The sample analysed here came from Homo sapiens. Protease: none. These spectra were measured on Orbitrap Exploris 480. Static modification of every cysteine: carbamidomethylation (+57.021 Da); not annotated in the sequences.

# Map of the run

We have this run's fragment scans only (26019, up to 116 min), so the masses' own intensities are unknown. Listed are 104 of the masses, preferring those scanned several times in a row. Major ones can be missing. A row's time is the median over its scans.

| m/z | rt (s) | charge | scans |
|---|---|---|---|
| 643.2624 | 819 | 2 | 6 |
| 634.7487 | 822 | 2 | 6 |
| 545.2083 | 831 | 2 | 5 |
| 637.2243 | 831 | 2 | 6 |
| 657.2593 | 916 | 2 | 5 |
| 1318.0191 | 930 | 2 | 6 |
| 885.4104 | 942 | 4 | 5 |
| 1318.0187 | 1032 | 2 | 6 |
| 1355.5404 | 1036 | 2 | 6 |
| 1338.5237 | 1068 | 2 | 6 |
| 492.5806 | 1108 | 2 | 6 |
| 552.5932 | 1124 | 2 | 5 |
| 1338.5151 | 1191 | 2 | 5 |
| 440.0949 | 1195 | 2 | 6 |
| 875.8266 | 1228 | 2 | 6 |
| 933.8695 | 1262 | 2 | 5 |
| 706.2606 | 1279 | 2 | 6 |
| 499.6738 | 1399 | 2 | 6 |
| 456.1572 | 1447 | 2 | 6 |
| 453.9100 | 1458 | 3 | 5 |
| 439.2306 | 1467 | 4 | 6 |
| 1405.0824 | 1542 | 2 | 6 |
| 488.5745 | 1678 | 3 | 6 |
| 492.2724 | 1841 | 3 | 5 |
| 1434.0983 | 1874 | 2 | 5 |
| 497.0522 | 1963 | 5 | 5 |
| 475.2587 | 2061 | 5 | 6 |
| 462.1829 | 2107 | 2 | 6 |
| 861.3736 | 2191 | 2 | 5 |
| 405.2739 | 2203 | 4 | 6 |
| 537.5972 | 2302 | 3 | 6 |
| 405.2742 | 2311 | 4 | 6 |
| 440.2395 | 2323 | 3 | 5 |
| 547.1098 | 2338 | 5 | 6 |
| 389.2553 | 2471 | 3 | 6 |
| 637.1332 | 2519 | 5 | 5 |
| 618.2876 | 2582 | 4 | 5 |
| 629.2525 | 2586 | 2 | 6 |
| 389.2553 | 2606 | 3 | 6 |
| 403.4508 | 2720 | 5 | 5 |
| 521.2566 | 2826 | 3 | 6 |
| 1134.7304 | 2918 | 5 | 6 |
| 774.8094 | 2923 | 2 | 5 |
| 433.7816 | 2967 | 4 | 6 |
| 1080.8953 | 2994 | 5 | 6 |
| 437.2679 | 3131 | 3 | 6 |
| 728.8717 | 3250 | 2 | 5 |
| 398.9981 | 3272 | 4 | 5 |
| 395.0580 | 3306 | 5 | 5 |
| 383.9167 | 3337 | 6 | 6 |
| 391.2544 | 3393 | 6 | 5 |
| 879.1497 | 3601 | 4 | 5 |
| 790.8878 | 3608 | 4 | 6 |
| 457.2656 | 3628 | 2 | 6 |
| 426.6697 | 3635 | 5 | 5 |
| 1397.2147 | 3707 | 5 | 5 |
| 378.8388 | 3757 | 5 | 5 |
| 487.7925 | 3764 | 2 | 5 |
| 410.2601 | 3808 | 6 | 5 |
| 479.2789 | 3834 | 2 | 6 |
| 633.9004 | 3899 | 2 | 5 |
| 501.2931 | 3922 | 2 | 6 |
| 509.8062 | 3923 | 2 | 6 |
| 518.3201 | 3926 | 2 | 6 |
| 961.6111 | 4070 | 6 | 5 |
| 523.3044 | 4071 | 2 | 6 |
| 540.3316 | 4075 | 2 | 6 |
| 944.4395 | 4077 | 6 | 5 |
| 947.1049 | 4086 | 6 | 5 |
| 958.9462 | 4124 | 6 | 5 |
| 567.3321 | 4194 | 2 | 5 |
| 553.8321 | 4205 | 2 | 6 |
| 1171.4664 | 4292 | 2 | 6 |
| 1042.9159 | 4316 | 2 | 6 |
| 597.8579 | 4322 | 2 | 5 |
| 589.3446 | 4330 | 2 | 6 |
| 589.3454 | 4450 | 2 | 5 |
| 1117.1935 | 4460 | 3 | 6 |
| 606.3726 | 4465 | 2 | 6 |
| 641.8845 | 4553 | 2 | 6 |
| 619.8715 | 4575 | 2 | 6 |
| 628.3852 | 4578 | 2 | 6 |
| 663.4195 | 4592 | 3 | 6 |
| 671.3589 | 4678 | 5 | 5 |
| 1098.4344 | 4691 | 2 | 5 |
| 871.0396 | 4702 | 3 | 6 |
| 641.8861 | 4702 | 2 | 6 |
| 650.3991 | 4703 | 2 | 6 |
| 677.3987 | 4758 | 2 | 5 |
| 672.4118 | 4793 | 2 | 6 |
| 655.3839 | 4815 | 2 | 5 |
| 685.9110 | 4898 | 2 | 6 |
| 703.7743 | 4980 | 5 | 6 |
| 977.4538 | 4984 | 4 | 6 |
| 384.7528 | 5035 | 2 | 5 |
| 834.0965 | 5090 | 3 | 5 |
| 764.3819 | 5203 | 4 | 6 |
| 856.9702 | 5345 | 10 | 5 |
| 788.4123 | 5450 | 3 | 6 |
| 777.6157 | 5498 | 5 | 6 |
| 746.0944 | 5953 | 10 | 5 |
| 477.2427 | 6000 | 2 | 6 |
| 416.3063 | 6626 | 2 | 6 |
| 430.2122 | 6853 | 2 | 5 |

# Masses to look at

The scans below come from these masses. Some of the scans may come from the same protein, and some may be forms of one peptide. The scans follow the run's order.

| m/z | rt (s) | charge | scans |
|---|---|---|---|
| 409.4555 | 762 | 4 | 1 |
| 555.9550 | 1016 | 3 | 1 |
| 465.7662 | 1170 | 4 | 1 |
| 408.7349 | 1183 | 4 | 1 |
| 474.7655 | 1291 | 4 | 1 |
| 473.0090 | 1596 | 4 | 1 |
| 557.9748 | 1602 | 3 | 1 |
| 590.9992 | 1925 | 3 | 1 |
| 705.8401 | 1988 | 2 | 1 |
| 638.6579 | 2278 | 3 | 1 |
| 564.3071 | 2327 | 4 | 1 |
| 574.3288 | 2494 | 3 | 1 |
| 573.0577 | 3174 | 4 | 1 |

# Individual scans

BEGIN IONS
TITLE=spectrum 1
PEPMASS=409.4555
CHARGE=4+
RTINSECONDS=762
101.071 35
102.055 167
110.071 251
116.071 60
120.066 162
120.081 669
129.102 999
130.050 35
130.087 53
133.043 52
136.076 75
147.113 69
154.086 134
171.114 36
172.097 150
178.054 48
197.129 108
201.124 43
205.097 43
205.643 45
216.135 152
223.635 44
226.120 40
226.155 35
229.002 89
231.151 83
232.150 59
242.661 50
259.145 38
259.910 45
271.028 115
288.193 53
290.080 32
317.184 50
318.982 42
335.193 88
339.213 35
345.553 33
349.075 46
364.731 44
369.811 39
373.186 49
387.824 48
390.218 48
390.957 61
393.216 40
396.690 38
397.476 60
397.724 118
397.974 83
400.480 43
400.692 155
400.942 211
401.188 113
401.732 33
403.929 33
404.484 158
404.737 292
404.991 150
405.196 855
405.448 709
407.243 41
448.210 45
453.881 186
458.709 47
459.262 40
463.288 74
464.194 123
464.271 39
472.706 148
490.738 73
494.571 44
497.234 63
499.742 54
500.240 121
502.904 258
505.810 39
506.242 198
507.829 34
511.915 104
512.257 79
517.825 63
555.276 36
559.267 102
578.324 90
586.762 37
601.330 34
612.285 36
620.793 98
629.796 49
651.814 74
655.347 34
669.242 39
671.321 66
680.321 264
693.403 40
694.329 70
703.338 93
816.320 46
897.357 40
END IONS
Interpretation: KFGGQHCEIDKSKT (firm, 99%)
Fragment annotation:
- y1 +T, 120.066
- y3 +SK, 335.193
- y4 +K, 463.288
- y4(2+), 232.150
- y5 +D, 578.324
- y8(2+) +CEI, 490.738
- y9(2+) +H, 559.267
- y9(3+), 373.186
- y11(2+) +GQ, 651.814
- y12(2+) +G, 680.321
- y12(3+), 453.881
- y13(3+) +F, 502.904
- b4, 390.218
- b8(2+), 472.706
- b10(2+) +ID, 586.762
- b12(2+) +KS, 694.329
- y1-18, 102.055
- y2-17(2+), 116.071
- y3-18, 317.184
- y4-17(2+), 223.635
- y12-18(2+), 671.321
- b2-17, 259.145
- b8-17(2+), 464.194
- precursor-17(4+), 405.196
- imm. Q, 101.071
- imm. H, 110.071
- imm. F, 120.081
- imm. C(cam), 133.043
- precursor-17(4+) 13C, 405.448

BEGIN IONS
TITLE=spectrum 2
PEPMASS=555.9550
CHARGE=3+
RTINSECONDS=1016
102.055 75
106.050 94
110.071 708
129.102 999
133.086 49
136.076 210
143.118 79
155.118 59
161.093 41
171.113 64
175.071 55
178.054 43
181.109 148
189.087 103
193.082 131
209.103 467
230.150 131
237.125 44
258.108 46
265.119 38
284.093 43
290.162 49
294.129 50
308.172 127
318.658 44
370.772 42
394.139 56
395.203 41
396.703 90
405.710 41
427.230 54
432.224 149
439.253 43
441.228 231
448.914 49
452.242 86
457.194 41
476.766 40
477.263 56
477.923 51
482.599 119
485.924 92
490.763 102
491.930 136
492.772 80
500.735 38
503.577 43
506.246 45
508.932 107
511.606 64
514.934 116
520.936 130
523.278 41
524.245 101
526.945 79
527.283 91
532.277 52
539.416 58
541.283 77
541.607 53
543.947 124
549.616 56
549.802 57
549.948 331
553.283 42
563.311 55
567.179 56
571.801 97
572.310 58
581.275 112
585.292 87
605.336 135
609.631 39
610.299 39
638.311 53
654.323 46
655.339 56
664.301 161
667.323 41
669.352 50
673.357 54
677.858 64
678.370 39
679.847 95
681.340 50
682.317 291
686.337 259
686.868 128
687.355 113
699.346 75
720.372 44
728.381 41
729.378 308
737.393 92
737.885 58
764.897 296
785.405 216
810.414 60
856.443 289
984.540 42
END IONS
Interpretation: HAVSEGTKAVTKYTSS (firm, 99%)
Fragment annotation:
- y1 +S, 106.050
- y2 +S, 193.082
- y3 +T, 294.129
- y4 +Y, 457.194
- y5 +K, 585.292
- y6 +T, 686.337
- y7 +V, 785.405
- y8 +A, 856.443
- y9 +K, 984.540
- y9(2+), 492.772
- y11(2+) +GT, 571.801
- y13(2+) +SE, 679.847
- y14(2+) +V, 729.378
- y15(2+) +A, 764.897
- b2 +HA, 209.103
- b3 +V, 308.172
- b4 +S, 395.203
- b5 +E, 524.245
- b6 +G, 581.275
- b7 +T, 682.317
- b8 +K, 810.414
- b8(2+), 405.710
- b9(2+) +A, 441.228
- b10(2+) +V, 490.763
- b11(2+) +T, 541.283
- b12(2+) +K, 605.336
- b13(2+) +Y, 686.868
- b14(2+) +T, 737.393
- y2-18, 175.071
- y14-18(2+), 720.372
- b3-18, 290.162
- b7-18, 664.301
- b8-18(2+), 396.703
- b9-18(2+), 432.224
- b11-18(2+), 532.277
- b13-18(2+), 677.858
- b14-18(2+), 728.381
- a2, 181.109
- a7, 654.323
- precursor-18(3+), 549.948
- int(AV-28), 143.118
- int(TS-28), 161.093
- int(AV), 171.113
- int(TS), 189.087
- int(TK), 230.150
- int(YT-28), 237.125
- int(YT), 265.119
- imm. E, 102.055
- imm. H, 110.071
- imm. Y, 136.076

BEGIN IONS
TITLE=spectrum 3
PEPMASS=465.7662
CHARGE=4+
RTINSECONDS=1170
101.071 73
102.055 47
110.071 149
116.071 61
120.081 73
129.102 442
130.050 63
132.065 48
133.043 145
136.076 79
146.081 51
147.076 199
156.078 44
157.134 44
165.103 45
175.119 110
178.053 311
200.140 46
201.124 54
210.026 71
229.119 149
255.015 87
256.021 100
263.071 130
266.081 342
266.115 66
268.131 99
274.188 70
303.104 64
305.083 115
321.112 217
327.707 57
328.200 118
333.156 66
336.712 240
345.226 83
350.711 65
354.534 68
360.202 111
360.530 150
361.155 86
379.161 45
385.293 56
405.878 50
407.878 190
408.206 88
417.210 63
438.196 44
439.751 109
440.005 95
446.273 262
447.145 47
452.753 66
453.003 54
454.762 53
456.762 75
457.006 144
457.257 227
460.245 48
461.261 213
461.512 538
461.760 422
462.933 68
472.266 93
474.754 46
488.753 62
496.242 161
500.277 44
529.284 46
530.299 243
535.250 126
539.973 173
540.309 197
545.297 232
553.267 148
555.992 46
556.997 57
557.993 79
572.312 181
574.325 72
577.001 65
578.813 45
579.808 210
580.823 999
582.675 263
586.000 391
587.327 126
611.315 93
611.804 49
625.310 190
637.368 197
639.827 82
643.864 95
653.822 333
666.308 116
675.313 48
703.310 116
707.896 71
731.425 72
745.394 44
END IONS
Interpretation: NKRSTITSREIQTAVR (firm, 99%)
Fragment annotation:
- y1 +R, 175.119
- y2 +V, 274.188
- y3 +A, 345.226
- y4 +T, 446.273
- y5 +Q, 574.325
- y9(2+), 530.299
- y10(2+) +T, 580.823
- y11(2+) +I, 637.368
- y14(3+) +RST, 539.973
- y15(3+) +K, 582.675
- b5, 587.327
- b6(2+) +I, 350.711
- b11(2+), 643.864
- b12(2+) +Q, 707.896
- b12(3+), 472.266
- y3-17, 328.200
- y10-17(2+), 572.312
- b10-17(2+), 578.813
- precursor-18(4+), 461.261
- precursor-17(4+), 461.512
- imm. Q, 101.071
- imm. E, 102.055
- precursor-17(4+) 13C, 461.760
- y14(3+) 13C, 540.309

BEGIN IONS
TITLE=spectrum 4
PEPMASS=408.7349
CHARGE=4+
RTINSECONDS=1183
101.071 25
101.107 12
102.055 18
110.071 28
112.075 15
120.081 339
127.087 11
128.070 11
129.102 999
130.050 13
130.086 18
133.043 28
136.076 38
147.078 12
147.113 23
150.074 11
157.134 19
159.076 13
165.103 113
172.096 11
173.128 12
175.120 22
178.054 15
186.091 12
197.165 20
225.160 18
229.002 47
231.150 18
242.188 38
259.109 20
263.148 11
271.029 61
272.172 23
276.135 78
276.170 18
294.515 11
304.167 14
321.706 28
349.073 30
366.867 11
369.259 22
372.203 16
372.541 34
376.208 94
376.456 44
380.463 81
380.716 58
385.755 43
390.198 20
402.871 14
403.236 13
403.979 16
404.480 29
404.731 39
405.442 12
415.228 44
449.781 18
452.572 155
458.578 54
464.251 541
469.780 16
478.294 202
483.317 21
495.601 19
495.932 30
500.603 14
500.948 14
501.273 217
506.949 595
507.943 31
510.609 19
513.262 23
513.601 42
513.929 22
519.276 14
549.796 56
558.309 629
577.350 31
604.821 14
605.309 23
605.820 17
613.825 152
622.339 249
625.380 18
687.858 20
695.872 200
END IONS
Interpretation: LKFQCGQKTLRPR (firm, 99%)
Fragment annotation:
- y1 +R, 175.120
- y2 +P, 272.172
- y5(2+) +TLR, 321.706
- y6(2+) +K, 385.755
- y7(2+) +Q, 449.781
- y8(2+) +G, 478.294
- y9(2+) +C, 558.309
- y9(3+), 372.541
- y10(2+) +Q, 622.339
- y10(3+), 415.228
- y11(2+) +F, 695.872
- y11(3+), 464.251
- y12(3+) +K, 506.949
- y12(4+), 380.463
- b2 +LK, 242.188
- y5-17, 625.380
- y8-17(2+), 469.780
- y9-17(2+), 549.796
- y10-17(2+), 613.825
- b2-17, 225.160
- precursor-17(4+), 404.480
- int(FQ), 276.135
- int(KF), 276.170
- imm. Q, 101.071
- imm. K, 101.107
- imm. F, 120.081
- imm. C(cam), 133.043
- y12(4+) 13C, 380.716
- precursor-17(4+) 13C, 404.731

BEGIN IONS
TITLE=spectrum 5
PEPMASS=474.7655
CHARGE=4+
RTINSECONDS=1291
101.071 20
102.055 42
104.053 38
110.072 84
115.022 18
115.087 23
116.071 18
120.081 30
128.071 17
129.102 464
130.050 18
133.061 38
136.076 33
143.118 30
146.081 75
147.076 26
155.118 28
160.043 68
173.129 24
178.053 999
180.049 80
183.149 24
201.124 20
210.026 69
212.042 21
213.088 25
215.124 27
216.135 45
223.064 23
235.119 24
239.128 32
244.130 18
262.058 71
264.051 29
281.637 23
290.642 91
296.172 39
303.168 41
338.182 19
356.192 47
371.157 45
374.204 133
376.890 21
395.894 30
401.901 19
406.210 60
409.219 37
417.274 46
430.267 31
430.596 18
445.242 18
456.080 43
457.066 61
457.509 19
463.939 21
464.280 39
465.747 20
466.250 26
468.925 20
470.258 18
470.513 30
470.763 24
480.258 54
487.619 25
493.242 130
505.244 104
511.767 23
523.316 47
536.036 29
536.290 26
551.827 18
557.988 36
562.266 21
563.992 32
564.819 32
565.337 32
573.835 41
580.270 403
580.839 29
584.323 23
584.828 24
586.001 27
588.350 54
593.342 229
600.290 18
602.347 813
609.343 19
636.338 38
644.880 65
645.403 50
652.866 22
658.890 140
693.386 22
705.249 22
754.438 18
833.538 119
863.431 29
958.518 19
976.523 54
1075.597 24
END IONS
Interpretation: KVLKQVHPDTGISSKAMG (good, 90%)
Fragment annotation:
- y4, 406.210
- y5 +S, 493.242
- y6 +S, 580.270
- y6(2+), 290.642
- b7, 833.538
- b7(2+), 417.274
- b9(2+) +PD, 523.316
- b10(2+) +T, 573.835
- b11(2+) +G, 602.347
- b11(3+), 401.901
- b12(2+) +I, 658.890
- b16(3+), 563.992
- y6-18, 562.266
- y6-18(2+), 281.637
- y7-18(2+), 338.182
- b11-18(2+), 593.342
- precursor-18(4+), 470.258
- precursor-17(4+), 470.513
- int(SSK), 303.168
- int(PDTG), 371.157
- int(SSKA), 374.204
- imm. Q, 101.071
- imm. M, 104.053
- imm. H, 110.072
- precursor-17(4+) 13C, 470.763

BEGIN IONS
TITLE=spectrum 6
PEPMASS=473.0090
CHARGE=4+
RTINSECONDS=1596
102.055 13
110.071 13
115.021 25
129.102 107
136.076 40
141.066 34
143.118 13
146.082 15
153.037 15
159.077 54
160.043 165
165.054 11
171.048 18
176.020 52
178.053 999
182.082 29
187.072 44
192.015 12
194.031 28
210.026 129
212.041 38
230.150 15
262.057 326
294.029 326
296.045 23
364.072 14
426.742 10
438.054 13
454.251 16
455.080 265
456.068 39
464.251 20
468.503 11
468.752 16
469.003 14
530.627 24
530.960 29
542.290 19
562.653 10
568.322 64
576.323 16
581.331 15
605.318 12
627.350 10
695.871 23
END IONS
Interpretation: GELAKHAVSEGTKAVTKY (good, 90%)
Fragment annotation:
- y1 +Y, 182.082
- y5, 581.331
- y10(2+), 542.290
- y13(2+) +HAV, 695.871
- y13(3+), 464.251
- y15(3+) +AK, 530.627
- y16(3+) +L, 568.322
- b2 +GE, 187.072
- a2, 159.077
- precursor-18(4+), 468.503
- precursor-17(4+), 468.752
- imm. E, 102.055
- imm. H, 110.071
- imm. Y, 136.076
- precursor-17(4+) 13C, 469.003
- y15(3+) 13C, 530.960

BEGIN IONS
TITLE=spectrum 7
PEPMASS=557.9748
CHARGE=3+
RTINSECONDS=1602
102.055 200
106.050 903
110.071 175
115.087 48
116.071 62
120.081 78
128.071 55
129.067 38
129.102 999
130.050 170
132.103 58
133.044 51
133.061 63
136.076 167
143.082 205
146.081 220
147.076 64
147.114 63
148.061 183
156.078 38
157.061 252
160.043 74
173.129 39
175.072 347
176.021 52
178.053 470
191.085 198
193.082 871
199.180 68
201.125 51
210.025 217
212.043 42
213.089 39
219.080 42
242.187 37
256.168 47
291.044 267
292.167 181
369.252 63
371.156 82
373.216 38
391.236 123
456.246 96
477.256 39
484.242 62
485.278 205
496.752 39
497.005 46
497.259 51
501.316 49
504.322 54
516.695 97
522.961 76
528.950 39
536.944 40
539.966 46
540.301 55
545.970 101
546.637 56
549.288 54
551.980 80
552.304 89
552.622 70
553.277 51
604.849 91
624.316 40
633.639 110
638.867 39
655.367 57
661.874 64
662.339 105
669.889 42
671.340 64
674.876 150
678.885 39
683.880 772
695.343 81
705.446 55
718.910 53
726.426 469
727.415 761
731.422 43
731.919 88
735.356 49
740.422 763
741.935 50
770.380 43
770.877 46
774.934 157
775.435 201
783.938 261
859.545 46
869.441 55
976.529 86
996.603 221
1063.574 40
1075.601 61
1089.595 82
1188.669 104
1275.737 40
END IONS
Interpretation: YKVLKQVHPDTGISS (firm, 99%)
Fragment annotation:
- y1 +S, 106.050
- y2 +S, 193.082
- b2 +YK, 292.167
- b3 +V, 391.236
- b4 +L, 504.322
- b7 +KQV, 859.545
- b8 +H, 996.603
- b10(2+) +PD, 604.849
- b11(2+) +T, 655.367
- b12(2+) +G, 683.880
- b13(2+) +I, 740.422
- b14(2+) +S, 783.938
- y2-18, 175.072
- b12-18(2+), 674.876
- b13-18(2+), 731.422
- b13-17(2+), 731.919
- b14-18(2+), 774.934
- b14-17(2+), 775.435
- precursor-17(3+), 552.304
- int(IS-28), 173.129
- int(IS), 201.125
- int(PD), 213.089
- int(LK), 242.187
- int(PDTG), 371.156
- int(PDTGI), 484.242
- imm. H, 110.071
- imm. Y, 136.076

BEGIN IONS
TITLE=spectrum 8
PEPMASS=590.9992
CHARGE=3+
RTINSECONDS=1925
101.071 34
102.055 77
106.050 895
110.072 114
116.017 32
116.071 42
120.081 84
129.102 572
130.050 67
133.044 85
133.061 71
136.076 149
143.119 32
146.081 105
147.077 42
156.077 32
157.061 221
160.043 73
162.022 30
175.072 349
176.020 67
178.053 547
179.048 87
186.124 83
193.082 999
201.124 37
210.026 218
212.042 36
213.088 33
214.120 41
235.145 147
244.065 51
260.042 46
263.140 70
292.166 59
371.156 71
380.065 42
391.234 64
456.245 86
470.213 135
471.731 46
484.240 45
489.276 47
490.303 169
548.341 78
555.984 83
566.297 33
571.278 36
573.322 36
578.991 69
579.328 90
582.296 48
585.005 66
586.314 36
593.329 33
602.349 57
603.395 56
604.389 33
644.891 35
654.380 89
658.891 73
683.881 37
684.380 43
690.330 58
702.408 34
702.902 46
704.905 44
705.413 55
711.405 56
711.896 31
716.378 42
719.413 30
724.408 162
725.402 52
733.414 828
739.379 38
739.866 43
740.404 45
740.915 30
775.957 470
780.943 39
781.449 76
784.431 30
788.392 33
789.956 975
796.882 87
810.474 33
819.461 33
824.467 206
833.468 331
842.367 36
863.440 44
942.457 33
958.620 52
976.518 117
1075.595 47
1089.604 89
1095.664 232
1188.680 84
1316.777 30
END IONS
Against scan 7, the neutral mass is about 99.07 Da heavier. Recurring here: scan 7's y1 and y2. Moved by the same mass: scan 7's b2 to 391.234 (b3 here), b3 to 490.303 (b4 here), b4 to 603.395 (b5 here), b7 to 958.620 (b8 here), b8 to 1095.664 (b9 here).
Interpretation: VYKVLKQVHPDTGISS (firm, 99%)
Fragment annotation:
- y1 +S, 106.050
- y2 +S, 193.082
- b2 +VY, 263.140
- b3 +K, 391.234
- b4 +V, 490.303
- b5 +L, 603.395
- b8 +KQV, 958.620
- b9 +H, 1095.664
- b9(2+), 548.341
- b11(2+) +PD, 654.380
- b12(2+) +T, 704.905
- b13(2+) +G, 733.414
- b14(2+) +I, 789.956
- b15(2+) +S, 833.468
- y2-18, 175.072
- b13-18(2+), 724.408
- b14-18(2+), 780.943
- b14-17(2+), 781.449
- b15-18(2+), 824.467
- a2, 235.145
- int(IS), 201.124
- int(PD), 213.088
- int(YK), 292.166
- int(PDTG), 371.156
- int(PDTGI), 484.240
- imm. Q, 101.071
- imm. H, 110.072
- imm. Y, 136.076
- b12(2+) 13C, 705.413

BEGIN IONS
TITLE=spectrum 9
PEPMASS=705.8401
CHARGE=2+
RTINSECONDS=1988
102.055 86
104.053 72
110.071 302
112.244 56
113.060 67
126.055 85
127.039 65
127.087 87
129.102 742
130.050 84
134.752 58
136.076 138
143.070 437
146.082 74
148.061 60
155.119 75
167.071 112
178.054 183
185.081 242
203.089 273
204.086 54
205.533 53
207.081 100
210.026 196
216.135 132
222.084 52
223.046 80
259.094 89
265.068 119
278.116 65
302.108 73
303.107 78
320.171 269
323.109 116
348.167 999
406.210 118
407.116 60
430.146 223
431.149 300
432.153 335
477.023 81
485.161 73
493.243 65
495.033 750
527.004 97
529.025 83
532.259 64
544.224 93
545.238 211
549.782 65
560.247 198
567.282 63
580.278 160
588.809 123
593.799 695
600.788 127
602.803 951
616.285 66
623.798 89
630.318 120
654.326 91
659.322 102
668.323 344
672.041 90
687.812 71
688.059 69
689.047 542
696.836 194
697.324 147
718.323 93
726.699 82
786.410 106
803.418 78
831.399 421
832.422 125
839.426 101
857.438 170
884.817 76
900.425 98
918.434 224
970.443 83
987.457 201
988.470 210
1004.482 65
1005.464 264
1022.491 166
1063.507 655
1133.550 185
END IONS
Relative to scan 5, this peptide measures about 485.37 Da lighter. The peaks in common include scan 5's y4, y5 and y6. Shifted by that mass: that scan's b7 to 348.167 (b3 here).
Interpretation: [Gln->pyro-Glu]-QVHPDTGISSKAMG (firm, 99%)
Fragment annotation:
- y2 +MG, 207.081
- y3 +A, 278.116
- y4 +K, 406.210
- y5 +S, 493.243
- y6 +S, 580.278
- y11, 1063.507
- y11(2+), 532.259
- y12(2+) +H, 600.788
- b3 +[Gln->pyro-Glu]-QVH, 348.167
- b5 +PD, 560.247
- b7 +TG, 718.323
- b8 +I, 831.399
- b9 +S, 918.434
- b10 +S, 1005.464
- b11 +K, 1133.550
- b11(2+), 567.282
- b12(2+) +A, 602.803
- b13(2+) +M, 668.323
- b9-18, 900.425
- b10-18, 987.457
- b12-18(2+), 593.799
- b13-18(2+), 659.322
- a3, 320.171
- precursor-18(2+), 696.836
- precursor-17(2+), 697.324
- int(SK), 216.135
- imm. M, 104.053
- imm. H, 110.071

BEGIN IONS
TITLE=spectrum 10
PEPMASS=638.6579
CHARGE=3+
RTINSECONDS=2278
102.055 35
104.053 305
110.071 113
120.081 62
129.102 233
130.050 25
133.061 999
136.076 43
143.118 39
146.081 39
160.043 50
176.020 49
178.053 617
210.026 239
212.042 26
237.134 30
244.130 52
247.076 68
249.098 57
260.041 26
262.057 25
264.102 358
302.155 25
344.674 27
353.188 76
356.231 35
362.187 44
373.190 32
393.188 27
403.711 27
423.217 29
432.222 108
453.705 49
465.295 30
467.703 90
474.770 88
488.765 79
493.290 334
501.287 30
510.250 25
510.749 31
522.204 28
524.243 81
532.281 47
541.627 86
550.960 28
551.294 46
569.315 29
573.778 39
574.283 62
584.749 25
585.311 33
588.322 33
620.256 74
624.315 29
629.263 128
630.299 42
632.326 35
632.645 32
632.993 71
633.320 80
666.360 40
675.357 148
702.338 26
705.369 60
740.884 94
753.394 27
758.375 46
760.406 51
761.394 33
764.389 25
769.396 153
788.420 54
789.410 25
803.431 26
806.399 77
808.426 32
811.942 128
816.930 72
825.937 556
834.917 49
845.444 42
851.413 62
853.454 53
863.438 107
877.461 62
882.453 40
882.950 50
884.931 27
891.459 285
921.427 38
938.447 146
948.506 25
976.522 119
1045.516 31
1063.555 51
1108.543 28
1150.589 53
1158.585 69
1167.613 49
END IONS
Interpretation: KQVHPDTGISSKAMGIMN (firm, 99%)
Fragment annotation:
- y1 +N, 133.061
- y2 +M, 264.102
- y8, 851.413
- y9 +S, 938.447
- y11 +GI, 1108.543
- b3 +KQV, 356.231
- b4 +H, 493.290
- b6 +PD, 705.369
- b6(2+), 353.188
- b7(2+) +T, 403.711
- b8 +G, 863.438
- b8(2+), 432.222
- b9 +I, 976.522
- b9(2+), 488.765
- b10 +S, 1063.555
- b10(2+), 532.281
- b11 +S, 1150.589
- b13(2+) +KA, 675.357
- b14(2+) +M, 740.884
- b15(2+) +G, 769.396
- b16(2+) +I, 825.937
- b17(2+) +M, 891.459
- y2-17, 247.076
- y9-17, 921.427
- y14-18(2+), 702.338
- y17-17(2+), 884.931
- b2-18(2+), 120.081
- b6-17(2+), 344.674
- b8-18(2+), 423.217
- b13-18(2+), 666.360
- b16-18(2+), 816.930
- b17-18(2+), 882.453
- b17-17(2+), 882.950
- a4, 465.295
- int(VH), 237.134
- int(MGI), 302.155
- int(AMGI), 373.190
- imm. M, 104.053
- imm. H, 110.071

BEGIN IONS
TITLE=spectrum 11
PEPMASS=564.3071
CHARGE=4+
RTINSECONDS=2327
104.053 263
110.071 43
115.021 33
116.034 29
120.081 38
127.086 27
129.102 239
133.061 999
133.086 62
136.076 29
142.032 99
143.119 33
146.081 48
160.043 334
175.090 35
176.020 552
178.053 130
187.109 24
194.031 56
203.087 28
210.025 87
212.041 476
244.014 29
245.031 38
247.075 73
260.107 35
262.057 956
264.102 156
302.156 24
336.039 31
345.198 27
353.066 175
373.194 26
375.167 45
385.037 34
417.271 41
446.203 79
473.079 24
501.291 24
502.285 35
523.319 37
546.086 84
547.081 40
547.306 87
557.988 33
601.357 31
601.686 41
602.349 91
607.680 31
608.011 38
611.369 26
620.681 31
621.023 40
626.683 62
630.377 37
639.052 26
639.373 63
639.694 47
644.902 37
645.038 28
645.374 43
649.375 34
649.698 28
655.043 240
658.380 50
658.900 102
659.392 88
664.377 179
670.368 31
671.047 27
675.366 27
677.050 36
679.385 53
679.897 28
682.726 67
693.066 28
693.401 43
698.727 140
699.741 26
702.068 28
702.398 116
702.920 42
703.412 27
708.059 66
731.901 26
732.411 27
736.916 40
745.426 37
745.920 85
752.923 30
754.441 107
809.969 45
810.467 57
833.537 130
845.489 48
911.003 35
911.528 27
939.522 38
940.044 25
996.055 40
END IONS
Against scan 10, the neutral mass is about 340.25 Da heavier. The peaks in common include that scan's y1 and y2. Shifted by that mass, divided by the ion's charge: scan 10's b4 to 833.537 (b7 here), b6(2+) to 523.319 (b9(2+) here), b8(2+) to 602.349 (b11(2+) here), b9(2+) to 658.900 (b12(2+) here), b10(2+) to 702.398 (b13(2+) here).
Interpretation: KVLKQVHPDTGISSKAMGIMN (firm, 99%)
Fragment annotation:
- y1 +N, 133.061
- y2 +M, 264.102
- b7, 833.537
- b7(2+), 417.271
- b9(2+) +PD, 523.319
- b11(2+) +TG, 602.349
- b12(2+) +I, 658.900
- b13(2+) +S, 702.398
- b14(2+) +S, 745.920
- b15(2+) +K, 809.969
- b16(2+) +A, 845.489
- b17(2+) +M, 911.003
- b17(3+), 607.680
- b18(2+) +G, 939.522
- b18(3+), 626.683
- b19(2+) +I, 996.055
- b19(3+), 664.377
- b20(3+) +M, 708.059
- y1-17, 116.034
- y2-17, 247.075
- b13-18(2+), 693.401
- b14-18(2+), 736.916
- int(AMG), 260.107
- int(MGI), 302.156
- int(AMGI), 373.194
- imm. M, 104.053
- imm. H, 110.071
- b17(3+) 13C, 608.011
- b15(2+) 13C, 810.467

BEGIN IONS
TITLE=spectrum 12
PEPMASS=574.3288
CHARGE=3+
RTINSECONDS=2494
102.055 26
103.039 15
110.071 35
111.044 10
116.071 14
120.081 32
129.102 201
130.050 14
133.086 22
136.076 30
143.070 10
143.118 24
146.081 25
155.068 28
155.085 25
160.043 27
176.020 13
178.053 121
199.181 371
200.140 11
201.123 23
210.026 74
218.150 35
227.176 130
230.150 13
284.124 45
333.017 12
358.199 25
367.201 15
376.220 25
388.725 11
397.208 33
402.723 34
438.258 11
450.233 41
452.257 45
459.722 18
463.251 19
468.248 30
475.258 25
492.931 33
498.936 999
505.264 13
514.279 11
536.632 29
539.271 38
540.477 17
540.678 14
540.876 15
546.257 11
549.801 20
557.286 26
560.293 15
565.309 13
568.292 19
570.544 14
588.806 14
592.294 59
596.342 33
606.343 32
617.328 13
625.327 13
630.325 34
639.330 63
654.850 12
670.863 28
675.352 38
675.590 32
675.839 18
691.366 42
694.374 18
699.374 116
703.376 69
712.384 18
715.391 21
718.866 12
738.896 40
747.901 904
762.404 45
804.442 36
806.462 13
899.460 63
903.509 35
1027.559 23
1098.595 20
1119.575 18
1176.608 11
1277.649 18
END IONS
Interpretation: LLPGELAKHAVSEGTKA (firm, 99%)
Fragment annotation:
- y2 +KA, 218.150
- y4 +GT, 376.220
- y5 +E, 505.264
- y6 +S, 592.294
- y7 +V, 691.366
- y8 +A, 762.404
- y9 +H, 899.460
- y9(2+), 450.233
- y10 +K, 1027.559
- y10(2+), 514.279
- y11 +A, 1098.595
- y11(2+), 549.801
- y12(2+) +L, 606.343
- y13(2+) +E, 670.863
- y14(2+) +G, 699.374
- y15(2+) +P, 747.901
- y15(3+), 498.936
- y16(2+) +L, 804.442
- y16(3+), 536.632
- b2 +LL, 227.176
- y2-18, 200.140
- y2-17, 201.123
- y15-18(2+), 738.896
- a2, 199.181
- int(TK), 230.150
- int(PGE), 284.124
- int(LPGE), 397.208
- int(PGELA), 468.248
- int(PGELAK), 596.342
- imm. E, 102.055
- imm. H, 110.071

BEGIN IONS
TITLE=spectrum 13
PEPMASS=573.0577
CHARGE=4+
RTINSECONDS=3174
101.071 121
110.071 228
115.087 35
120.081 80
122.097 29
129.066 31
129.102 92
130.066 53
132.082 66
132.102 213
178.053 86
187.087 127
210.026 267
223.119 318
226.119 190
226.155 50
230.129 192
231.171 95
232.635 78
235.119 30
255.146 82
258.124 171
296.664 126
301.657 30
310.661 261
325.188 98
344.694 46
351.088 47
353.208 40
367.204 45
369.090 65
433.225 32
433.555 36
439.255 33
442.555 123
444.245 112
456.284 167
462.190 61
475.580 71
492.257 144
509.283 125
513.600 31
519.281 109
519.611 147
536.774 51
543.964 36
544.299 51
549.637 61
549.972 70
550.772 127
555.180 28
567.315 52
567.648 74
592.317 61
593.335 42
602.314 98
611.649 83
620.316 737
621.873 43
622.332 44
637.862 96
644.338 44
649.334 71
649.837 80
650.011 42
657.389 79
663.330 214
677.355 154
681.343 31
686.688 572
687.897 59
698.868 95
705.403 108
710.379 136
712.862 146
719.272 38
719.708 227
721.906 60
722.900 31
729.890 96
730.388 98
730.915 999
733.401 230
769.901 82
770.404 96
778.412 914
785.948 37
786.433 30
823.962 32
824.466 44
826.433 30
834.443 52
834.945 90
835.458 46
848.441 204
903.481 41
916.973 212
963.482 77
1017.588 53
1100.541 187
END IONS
Interpretation: QPTHKLYAGQVGYLIAGMKDV (fair, 70%)
Fragment annotation:
- y4, 492.257
- y6 +AG, 620.316
- y6(2+), 310.661
- y7 +I, 733.401
- y7(2+), 367.204
- b2 +QP, 226.119
- b5 +THK, 592.317
- b5(2+), 296.664
- b6 +L, 705.403
- b6(2+), 353.208
- b14(3+), 519.611
- b15(2+) +I, 835.458
- y6-18(2+), 301.657
- b6-17(2+), 344.694
- b14-18(2+), 769.901
- b14-17(2+), 770.404
- a1, 101.071
- imm. H, 110.071

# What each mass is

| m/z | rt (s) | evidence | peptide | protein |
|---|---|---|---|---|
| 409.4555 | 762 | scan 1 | KFGGQHCEIDKSKT | PLAU |
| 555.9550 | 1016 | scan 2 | HAVSEGTKAVTKYTSS | H2BC4 (or a close relative) |
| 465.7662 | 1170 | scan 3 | NKRSTITSREIQTAVR | H2BC4 (or a close relative) |
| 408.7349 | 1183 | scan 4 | LKFQCGQKTLRPR | PLAU |
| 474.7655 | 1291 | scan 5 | KVLKQVHPDTGISSKAMG | H2BC4 (or a close relative) |
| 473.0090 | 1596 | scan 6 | GELAKHAVSEGTKAVTKY | H2BC4 (or a close relative) |
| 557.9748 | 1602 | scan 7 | YKVLKQVHPDTGISS | H2BC4 (or a close relative) |
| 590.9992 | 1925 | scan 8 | VYKVLKQVHPDTGISS | H2BC4 (or a close relative) |
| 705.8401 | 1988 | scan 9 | [Gln->pyro-Glu]-QVHPDTGISSKAMG | H2BC4 (or a close relative) |
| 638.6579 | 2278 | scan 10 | KQVHPDTGISSKAMGIMN | H2BC4 (or a close relative) |
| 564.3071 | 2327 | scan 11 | KVLKQVHPDTGISSKAMGIMN | H2BC4 (or a close relative) |
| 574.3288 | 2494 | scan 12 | LLPGELAKHAVSEGTKA | H2BC4 (or a close relative) |
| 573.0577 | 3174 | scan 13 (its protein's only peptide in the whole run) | QPTHKLYAGQVGYLIAGMKDV (uncertain) | GUF1, if the peptide is right (rests on one peptide) |

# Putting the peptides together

- Scans 1 and 4: 2 peptides of Urokinase-type plasminogen activator (PLAU, P00749). These scans cover residues 56-69 and 164-176 of its 431 residues.
- Scans 2, 3, 5, 6, 7, 8, 9, 10, 11 and 12: 10 peptides of Histone H2B type 1-C/E/F/G/I (H2BC4, P62807). These scans cover residues 42-64, 85-100 and 102-125 of its 126 residues. Each could also come from a close relative.